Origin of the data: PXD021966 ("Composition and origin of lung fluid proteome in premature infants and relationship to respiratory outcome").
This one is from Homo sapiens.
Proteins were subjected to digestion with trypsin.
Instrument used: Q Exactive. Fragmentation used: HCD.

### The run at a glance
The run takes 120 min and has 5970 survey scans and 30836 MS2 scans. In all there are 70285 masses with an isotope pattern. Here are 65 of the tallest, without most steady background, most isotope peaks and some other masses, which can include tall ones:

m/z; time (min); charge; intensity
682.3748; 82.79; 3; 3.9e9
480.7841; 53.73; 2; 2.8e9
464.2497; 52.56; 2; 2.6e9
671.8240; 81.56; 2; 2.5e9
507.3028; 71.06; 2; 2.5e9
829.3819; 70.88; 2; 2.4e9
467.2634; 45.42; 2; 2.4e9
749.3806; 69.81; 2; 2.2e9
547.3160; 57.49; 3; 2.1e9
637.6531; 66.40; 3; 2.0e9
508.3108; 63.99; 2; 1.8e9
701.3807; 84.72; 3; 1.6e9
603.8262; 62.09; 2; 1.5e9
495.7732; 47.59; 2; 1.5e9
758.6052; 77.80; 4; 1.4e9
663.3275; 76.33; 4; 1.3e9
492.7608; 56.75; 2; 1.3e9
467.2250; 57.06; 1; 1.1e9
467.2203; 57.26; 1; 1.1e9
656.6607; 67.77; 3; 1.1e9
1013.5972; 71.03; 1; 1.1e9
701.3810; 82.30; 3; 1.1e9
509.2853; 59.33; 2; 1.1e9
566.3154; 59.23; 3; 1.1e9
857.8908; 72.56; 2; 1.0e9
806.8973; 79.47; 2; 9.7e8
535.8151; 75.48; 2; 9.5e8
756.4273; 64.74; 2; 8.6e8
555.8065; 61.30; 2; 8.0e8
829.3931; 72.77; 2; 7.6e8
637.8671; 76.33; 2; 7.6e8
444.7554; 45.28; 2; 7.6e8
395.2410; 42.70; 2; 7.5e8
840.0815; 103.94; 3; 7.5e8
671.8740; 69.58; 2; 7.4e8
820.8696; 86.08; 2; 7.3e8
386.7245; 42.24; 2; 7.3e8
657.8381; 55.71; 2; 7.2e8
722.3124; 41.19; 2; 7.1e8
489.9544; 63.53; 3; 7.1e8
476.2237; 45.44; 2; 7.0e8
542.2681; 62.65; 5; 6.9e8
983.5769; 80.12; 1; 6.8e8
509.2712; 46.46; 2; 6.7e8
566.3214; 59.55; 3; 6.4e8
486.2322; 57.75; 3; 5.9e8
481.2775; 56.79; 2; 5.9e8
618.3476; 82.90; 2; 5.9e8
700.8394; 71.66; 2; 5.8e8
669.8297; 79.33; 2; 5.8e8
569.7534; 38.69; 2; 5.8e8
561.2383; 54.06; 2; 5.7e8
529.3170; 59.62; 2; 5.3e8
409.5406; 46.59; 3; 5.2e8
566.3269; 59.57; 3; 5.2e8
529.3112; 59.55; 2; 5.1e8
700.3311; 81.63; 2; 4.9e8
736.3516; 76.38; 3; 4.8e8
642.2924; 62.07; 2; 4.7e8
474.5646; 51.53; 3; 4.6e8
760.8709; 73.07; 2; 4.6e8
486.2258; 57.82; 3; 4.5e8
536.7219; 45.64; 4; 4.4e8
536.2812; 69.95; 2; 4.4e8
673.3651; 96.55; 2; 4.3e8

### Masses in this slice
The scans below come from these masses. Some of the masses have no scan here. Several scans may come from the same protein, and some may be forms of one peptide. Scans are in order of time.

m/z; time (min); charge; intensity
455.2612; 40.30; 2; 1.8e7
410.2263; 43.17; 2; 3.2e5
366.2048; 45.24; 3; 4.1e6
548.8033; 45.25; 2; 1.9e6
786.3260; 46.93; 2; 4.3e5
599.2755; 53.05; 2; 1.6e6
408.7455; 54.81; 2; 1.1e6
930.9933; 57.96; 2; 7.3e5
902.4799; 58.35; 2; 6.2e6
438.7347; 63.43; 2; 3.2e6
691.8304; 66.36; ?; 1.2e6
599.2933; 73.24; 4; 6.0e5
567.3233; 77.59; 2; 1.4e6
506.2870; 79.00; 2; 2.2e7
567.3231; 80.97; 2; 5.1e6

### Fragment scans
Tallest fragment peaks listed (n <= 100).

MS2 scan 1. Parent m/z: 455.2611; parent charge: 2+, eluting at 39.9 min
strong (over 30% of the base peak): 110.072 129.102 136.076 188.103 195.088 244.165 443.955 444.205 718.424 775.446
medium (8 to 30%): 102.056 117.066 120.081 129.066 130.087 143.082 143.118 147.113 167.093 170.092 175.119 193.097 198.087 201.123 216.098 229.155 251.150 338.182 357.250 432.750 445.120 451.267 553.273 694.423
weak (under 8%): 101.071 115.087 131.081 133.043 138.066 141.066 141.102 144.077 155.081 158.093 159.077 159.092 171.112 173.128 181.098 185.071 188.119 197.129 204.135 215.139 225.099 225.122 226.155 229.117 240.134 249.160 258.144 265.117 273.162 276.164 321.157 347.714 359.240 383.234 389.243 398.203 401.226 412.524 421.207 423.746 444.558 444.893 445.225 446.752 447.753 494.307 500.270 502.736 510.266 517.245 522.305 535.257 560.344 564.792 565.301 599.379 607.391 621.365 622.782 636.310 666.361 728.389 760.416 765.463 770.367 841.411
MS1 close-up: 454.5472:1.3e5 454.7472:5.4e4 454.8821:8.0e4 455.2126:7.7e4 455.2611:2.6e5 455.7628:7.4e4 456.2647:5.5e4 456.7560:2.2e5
Fragment annotation:
147.113 → y1
244.165 → y2
357.250 → y3
494.307 → y4
607.391 → y5
694.423 → y6
347.714 → y6^2
765.463 → y7
383.234 → y7^2
216.098 → b2
553.273 → b5
666.361 → b6
129.102 → y1-H2O
130.087 → y1-NH3
226.155 → y2-H2O
198.087 → b2-H2O
398.203 → b4-H2O
535.257 → b5-H2O
117.066 → a1
188.103 → a2
446.752 → prec-NH3^2
338.182 → SLH internal
451.267 → SLHL internal
110.072 → immonium H
Peptide: [Carbamidomethyl]-SASLHLPK [probable, 85%]

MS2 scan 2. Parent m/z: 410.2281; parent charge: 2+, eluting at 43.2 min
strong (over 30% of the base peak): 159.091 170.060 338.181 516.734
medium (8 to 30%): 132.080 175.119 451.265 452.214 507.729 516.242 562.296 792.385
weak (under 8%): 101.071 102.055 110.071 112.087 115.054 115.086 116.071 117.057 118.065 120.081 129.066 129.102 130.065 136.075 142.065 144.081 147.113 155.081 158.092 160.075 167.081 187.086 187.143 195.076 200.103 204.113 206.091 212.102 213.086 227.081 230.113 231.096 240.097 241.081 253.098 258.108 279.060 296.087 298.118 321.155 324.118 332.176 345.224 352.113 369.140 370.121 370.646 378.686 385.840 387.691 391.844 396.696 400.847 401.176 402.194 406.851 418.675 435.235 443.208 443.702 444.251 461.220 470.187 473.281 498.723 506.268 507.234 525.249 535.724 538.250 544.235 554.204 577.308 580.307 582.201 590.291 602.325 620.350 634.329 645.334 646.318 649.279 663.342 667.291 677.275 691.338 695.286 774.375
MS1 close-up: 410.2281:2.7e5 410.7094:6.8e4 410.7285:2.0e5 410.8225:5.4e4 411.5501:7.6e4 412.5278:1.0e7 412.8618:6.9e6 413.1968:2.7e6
Fragment annotation:
175.119 → y1
345.224 → y3
473.281 → y4
620.350 → y5
129.066 → b2
200.103 → b3
645.334 → b7
158.092 → y1-NH3
101.071 → a2
112.087 → immonium R-NH3
120.081 → immonium F
Peptide: AGAFQGLR [possible, 55%]

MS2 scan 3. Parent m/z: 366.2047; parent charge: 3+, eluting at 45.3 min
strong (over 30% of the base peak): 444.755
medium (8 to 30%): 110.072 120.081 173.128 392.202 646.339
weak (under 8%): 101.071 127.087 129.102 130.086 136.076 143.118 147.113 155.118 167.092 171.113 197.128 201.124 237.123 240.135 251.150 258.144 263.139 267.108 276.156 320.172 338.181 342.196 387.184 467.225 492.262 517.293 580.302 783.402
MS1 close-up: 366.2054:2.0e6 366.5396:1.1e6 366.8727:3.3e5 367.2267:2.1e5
Fragment annotation:
147.113 → y1
517.293 → y4
783.402 → y6
392.202 → y6^2
492.262 → y8^2
201.124 → b2
580.302 → b5
129.102 → y1-H2O
130.086 → y1-NH3
173.128 → a2
467.225 → SIEH internal
101.071 → immonium Q
110.072 → immonium H
Peptide: ISIEHQEIK [probable, 90%]; ISIHEQEIK [unlikely, 5%]

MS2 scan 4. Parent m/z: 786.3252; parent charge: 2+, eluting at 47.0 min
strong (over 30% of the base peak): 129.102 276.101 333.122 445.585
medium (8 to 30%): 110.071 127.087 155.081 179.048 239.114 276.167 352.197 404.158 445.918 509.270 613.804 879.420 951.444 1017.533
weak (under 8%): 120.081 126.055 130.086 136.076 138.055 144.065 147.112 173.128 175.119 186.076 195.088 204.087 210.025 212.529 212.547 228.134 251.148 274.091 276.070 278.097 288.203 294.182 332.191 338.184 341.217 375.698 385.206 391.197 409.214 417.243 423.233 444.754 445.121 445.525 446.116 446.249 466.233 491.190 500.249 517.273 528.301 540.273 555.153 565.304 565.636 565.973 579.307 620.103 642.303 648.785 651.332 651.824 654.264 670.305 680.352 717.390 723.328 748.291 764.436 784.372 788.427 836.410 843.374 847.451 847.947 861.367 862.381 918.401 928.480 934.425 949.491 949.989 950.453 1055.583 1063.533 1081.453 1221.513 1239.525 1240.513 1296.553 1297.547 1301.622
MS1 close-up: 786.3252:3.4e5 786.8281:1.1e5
Fragment annotation:
179.048 → y1
276.101 → y2
333.122 → y3
404.158 → y4
491.190 → y5
654.264 → y6
748.291 → b6
861.367 → b7
918.401 → b8
1081.453 → b9
1239.525 → b11
1296.553 → b12
648.785 → b12^2
843.374 → b7-H2O
1221.513 → b11-H2O
136.076 → immonium Y
1297.547 → b12 isotope
Peptide: KEDSC[Carbamidomethyl]QLGYSAGPC[Carbamidomethyl] [confident, 99%]

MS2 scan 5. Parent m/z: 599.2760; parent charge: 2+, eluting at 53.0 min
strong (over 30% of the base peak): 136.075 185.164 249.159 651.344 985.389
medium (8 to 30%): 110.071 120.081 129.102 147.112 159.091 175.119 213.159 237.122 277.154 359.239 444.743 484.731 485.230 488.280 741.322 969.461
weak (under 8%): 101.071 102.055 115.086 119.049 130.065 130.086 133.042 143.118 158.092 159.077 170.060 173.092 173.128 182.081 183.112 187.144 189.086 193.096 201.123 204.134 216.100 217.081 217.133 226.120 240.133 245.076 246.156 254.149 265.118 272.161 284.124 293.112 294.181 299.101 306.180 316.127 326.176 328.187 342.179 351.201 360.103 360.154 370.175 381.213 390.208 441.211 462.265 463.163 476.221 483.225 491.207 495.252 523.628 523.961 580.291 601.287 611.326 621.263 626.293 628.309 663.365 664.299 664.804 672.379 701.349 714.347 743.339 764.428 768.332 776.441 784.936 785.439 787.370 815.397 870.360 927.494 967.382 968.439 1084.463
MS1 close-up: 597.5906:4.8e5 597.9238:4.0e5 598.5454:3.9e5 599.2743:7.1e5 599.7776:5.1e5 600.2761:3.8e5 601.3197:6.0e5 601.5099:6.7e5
Fragment annotation:
147.112 → y1
294.181 → y2
381.213 → y3
495.252 → y4
626.293 → y5
741.322 → y6
870.360 → y7
985.389 → y8
1084.463 → y9
213.159 → b2
328.187 → b3
129.102 → y1-H2O
130.086 → y1-NH3
277.154 → y2-NH3
967.382 → y8-H2O
185.164 → a2
360.103 → DED internal
102.055 → immonium E
120.081 → immonium F
Peptide: LVDEDMNSFK [confident, 99%]

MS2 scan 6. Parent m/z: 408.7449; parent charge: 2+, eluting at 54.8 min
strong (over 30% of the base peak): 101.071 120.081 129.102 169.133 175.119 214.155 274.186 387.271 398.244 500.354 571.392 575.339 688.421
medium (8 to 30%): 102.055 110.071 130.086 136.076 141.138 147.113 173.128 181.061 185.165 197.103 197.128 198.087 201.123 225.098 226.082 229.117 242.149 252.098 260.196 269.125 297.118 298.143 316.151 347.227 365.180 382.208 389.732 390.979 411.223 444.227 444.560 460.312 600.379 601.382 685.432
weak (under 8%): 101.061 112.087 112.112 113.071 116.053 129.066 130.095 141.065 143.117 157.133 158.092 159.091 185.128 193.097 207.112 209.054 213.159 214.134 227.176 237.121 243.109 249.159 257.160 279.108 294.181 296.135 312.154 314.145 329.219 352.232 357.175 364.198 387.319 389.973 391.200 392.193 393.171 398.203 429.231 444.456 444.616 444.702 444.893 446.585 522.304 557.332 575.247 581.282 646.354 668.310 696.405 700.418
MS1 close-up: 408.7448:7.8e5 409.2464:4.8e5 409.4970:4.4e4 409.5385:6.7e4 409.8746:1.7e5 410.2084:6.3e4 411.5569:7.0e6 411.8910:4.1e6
Fragment annotation:
147.113 → y1
260.196 → y2
347.227 → y3
460.312 → y4
575.339 → y5
688.421 → y6
129.066 → b1
242.149 → b2
357.175 → b3
129.102 → y1-H2O
130.086 → y1-NH3
329.219 → y3-H2O
557.332 → y5-H2O
101.071 → a1
214.155 → a2
316.151 → DLS internal
429.231 → LDLS internal
Peptide: [Carbamidomethyl]-ALDLSLK [probable, 85%]

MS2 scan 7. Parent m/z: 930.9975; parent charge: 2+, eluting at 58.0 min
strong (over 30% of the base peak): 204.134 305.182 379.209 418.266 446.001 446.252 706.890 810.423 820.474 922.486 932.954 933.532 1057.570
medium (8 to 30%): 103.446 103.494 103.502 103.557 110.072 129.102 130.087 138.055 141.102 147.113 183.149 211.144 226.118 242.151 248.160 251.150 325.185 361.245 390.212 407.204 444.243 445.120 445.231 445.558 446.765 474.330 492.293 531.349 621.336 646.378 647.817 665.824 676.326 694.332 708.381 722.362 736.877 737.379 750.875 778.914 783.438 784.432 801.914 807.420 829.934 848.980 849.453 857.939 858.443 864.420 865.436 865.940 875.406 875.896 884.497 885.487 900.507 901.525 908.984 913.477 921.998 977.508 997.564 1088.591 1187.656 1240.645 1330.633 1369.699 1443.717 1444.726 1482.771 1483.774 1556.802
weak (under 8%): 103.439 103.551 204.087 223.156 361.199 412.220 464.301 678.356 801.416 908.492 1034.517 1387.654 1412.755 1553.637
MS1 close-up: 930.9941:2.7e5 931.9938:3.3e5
Fragment annotation: no ion series assigned
Peptide: no peptide assigned

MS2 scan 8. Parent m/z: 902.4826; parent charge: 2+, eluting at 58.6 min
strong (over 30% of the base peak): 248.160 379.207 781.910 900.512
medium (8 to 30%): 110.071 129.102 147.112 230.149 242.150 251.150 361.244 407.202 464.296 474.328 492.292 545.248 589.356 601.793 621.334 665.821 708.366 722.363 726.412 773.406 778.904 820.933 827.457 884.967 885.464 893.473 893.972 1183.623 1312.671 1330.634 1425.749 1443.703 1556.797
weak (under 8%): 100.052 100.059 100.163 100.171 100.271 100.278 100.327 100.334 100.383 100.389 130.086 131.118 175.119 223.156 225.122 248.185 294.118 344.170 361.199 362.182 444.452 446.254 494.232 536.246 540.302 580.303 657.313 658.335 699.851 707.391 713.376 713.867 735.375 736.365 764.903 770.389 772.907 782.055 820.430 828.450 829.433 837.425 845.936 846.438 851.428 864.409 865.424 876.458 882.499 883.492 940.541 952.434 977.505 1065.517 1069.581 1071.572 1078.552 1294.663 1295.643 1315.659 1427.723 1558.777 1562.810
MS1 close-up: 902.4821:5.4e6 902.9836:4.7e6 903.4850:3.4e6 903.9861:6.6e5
Fragment annotation:
147.112 → y1
248.160 → y2
361.244 → y3
474.328 → y4
589.356 → y5
726.412 → y6
827.457 → y7
940.541 → y8
1069.581 → y9
1183.623 → y10
1312.671 → y11
1425.749 → y12
713.376 → y12^2
1562.810 → y13
781.910 → y13^2
845.936 → y14^2
242.150 → b2
379.207 → b3
492.292 → b4
621.334 → b5
735.375 → b6
864.409 → b7
977.505 → b8
1078.552 → b9
1330.634 → b11
665.821 → b11^2
1443.703 → b12
722.363 → b12^2
1556.797 → b13
778.904 → b13^2
829.433 → b14^2
129.102 → y1-H2O
130.086 → y1-NH3
230.149 → y2-H2O
1294.663 → y11-H2O
1295.643 → y11-NH3
772.907 → y13-H2O^2
773.406 → y13-NH3^2
837.425 → y14-NH3^2
225.122 → b2-NH3
361.199 → b3-H2O
362.182 → b3-NH3
657.313 → b11-NH3^2
770.389 → b13-NH3^2
820.430 → b14-H2O^2
464.296 → a4
893.473 → prec-H2O^2
893.972 → prec-NH3^2
223.156 → HL-CO internal
251.150 → HL internal
494.232 → HLEN internal
110.071 → immonium H
820.933 → b14-H2O^2 isotope
846.438 → y14^2 isotope
Peptide: LQHLENELTHDIITK [confident, 99%]

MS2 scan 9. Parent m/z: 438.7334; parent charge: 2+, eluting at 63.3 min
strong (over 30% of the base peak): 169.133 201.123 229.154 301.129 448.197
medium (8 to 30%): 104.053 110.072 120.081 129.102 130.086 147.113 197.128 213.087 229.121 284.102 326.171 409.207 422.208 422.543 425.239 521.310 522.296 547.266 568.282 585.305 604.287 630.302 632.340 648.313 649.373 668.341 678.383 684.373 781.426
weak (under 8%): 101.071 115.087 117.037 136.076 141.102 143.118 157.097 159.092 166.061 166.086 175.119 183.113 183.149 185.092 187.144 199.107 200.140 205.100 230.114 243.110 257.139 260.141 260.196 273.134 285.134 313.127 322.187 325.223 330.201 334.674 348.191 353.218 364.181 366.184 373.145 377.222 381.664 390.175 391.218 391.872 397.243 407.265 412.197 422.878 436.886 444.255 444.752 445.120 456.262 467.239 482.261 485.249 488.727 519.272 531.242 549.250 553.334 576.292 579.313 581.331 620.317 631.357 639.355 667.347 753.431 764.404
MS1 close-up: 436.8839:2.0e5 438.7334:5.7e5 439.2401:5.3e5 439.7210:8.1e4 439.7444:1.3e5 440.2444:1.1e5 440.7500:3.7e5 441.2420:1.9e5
Fragment annotation:
229.154 → y2
330.201 → y3
301.129 → b2
448.197 → b3
547.266 → b4
648.313 → b5
630.302 → b5-H2O
364.181 → b6-H2O^2
273.134 → a2
519.272 → a4
620.317 → a5
348.191 → FVT internal
485.249 → HFVT internal
110.072 → immonium H
120.081 → immonium F
136.076 → immonium Y
Peptide: YHFVTPL [probable, 85%]

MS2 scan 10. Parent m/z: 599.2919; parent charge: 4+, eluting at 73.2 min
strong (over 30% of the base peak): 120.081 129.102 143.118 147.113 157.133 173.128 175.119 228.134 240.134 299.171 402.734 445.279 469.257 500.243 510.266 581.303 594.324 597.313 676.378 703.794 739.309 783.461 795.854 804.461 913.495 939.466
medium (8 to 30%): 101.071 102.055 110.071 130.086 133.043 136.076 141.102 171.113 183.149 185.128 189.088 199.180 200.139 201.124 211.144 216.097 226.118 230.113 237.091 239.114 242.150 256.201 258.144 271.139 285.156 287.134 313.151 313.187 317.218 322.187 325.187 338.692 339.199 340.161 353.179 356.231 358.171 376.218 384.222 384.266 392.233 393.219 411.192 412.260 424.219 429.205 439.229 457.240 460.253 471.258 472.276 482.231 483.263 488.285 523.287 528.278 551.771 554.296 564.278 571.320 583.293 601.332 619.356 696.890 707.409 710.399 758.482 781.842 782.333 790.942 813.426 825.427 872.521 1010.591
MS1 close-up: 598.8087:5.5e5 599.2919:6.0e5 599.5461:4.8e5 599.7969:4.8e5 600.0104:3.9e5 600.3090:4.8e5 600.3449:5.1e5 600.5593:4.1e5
Fragment annotation:
147.113 → y1
376.218 → y3
523.287 → y4
594.324 → y5
707.409 → y6
804.461 → y7
402.734 → y7^2
358.171 → b3
230.113 → b4^2
703.794 → b12^2
739.309 → b13^2
795.854 → b14^2
129.102 → y1-H2O
130.086 → y1-NH3
258.144 → y2-NH3
696.890 → y13-H2O^2
226.118 → b2-NH3
340.161 → b3-H2O
101.071 → immonium Q
102.055 → immonium E
110.071 → immonium H
120.081 → immonium F
133.043 → immonium C(cam)
Peptide: [Carbamidomethyl]-KGDTFSC[Carbamidomethyl]MVGHEALPLAFTQK [likely, 70%]

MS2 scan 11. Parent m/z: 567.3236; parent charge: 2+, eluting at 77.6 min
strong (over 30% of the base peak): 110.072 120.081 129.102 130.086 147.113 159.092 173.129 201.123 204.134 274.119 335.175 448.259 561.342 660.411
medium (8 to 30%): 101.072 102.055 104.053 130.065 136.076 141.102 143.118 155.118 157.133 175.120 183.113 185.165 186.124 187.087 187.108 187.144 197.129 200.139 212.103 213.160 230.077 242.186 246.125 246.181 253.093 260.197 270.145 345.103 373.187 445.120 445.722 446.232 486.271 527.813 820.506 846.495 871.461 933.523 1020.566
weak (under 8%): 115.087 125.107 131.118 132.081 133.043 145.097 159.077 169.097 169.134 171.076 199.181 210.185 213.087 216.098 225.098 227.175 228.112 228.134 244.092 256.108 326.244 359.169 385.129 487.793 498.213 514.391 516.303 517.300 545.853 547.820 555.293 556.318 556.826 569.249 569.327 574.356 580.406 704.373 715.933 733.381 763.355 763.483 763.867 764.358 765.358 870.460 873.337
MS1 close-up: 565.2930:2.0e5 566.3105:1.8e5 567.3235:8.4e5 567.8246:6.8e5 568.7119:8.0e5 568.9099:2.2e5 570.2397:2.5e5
Fragment annotation:
147.113 → y1
335.175 → y2
448.259 → y3
561.342 → y4
660.411 → y5
846.495 → y6
933.523 → y7
201.123 → b2
129.102 → y1-H2O
130.086 → y1-NH3
183.113 → b2-H2O
270.145 → b3-H2O
555.293 → b5-H2O
173.129 → a2
326.244 → VLL internal
373.187 → SWV internal
486.271 → SWVL internal
104.053 → immonium M
159.092 → immonium W
Peptide: LSSWVLLM[Carbamidomethyl]K [possible, 50%]; LSSWVLLMK[Carbamidomethyl] [unlikely, 25%]

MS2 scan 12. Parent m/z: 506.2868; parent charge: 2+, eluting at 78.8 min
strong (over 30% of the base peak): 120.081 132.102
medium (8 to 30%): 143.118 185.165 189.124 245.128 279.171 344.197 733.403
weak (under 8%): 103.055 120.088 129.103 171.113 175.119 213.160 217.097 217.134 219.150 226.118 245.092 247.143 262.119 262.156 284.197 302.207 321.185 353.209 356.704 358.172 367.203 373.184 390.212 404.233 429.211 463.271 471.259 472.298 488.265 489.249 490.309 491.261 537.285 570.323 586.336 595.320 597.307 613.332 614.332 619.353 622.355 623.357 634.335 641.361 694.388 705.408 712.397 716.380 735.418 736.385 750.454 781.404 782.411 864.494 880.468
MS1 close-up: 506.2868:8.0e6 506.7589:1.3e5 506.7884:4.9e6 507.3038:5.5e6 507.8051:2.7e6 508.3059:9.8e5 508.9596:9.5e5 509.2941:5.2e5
Fragment annotation:
132.102 → y1
279.171 → y2
622.355 → y5
750.454 → y6
864.494 → y7
262.119 → b2
390.212 → b3
634.335 → b5
733.403 → b6
367.203 → b6^2
880.468 → b7
245.092 → b2-NH3
373.184 → b3-NH3
716.380 → b6-NH3
705.408 → a6
217.134 → PF-CO internal
219.150 → FV-CO internal
245.128 → PF internal
247.143 → FV internal
344.197 → PFV internal
491.261 → PFVF internal
120.081 → immonium F
Peptide: FNKPFVFL [confident, 98%]

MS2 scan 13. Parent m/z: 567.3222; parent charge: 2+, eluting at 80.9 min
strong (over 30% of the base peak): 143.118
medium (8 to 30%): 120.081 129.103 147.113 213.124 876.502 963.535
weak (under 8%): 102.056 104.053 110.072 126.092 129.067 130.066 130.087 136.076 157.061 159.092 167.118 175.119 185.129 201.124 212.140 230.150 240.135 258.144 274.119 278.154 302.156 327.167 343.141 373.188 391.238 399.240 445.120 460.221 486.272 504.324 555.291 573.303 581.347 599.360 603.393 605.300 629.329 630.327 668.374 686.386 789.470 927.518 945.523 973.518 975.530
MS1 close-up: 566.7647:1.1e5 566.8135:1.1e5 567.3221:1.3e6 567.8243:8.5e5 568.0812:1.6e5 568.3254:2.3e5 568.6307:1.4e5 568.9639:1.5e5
Fragment annotation:
147.113 → y1
278.154 → y2
391.238 → y3
504.324 → y4
603.393 → y5
789.470 → y6
876.502 → y7
963.535 → y8
258.144 → b2
630.327 → b5
129.103 → y1-H2O
130.087 → y1-NH3
945.523 → y8-H2O
240.135 → b2-H2O
327.167 → b3-H2O
143.118 → a1
230.150 → a2
274.119 → SW internal
373.188 → SWV internal
399.240 → WVL internal
460.221 → SSWV internal
486.272 → SWVL internal
104.053 → immonium M
159.092 → immonium W
Peptide: [Carbamidomethyl]-LSSWVLLMK [probable, 85%]

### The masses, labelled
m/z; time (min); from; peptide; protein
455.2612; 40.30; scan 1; [Carbamidomethyl]-SASLHLPK; SERPINA1
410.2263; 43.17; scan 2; AGAFQGLR (uncertain); LRG1, if the peptide is right
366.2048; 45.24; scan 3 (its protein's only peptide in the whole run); ISIEHQEIK; GVINP1 (rests on one peptide)
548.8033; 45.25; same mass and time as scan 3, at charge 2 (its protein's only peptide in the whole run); ISIEHQEIK; GVINP1 (rests on one peptide)
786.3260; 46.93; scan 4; KEDSC[Carbamidomethyl]QLGYSAGPC[Carbamidomethyl]; AMBP
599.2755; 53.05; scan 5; LVDEDMNSFK; ITIH3
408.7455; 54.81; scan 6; [Carbamidomethyl]-ALDLSLK; ITIH3 (or a close relative)
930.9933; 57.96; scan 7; unknown; -
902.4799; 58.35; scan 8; LQHLENELTHDIITK; SERPINA1
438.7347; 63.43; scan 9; YHFVTPL; ITIH3
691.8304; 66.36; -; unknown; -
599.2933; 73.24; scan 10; [Carbamidomethyl]-KGDTFSC[Carbamidomethyl]MVGHEALPLAFTQK (uncertain); IGHA1, if the peptide is right
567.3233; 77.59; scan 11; LSSWVLLM[Carbamidomethyl]K (uncertain); SERPINA1, if the peptide is right
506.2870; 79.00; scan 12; FNKPFVFL; SERPINA1
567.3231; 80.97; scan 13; [Carbamidomethyl]-LSSWVLLMK; SERPINA1

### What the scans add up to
- Scans 1, 8, 12 and 13: 4 peptides of Alpha-1-antitrypsin (SERPINA1, P01009). These scans cover residues 259-267, 284-298, 307-314 and 390-397 of its 418 residues. Scan 11 may belong here too.
- Scans 5, 6 and 9: 3 peptides of Inter-alpha-trypsin inhibitor heavy chain H3 (ITIH3, Q06033). These scans cover residues 507-516 and 585-598 of its 890 residues. 1 of the peptides could also come from a close relative.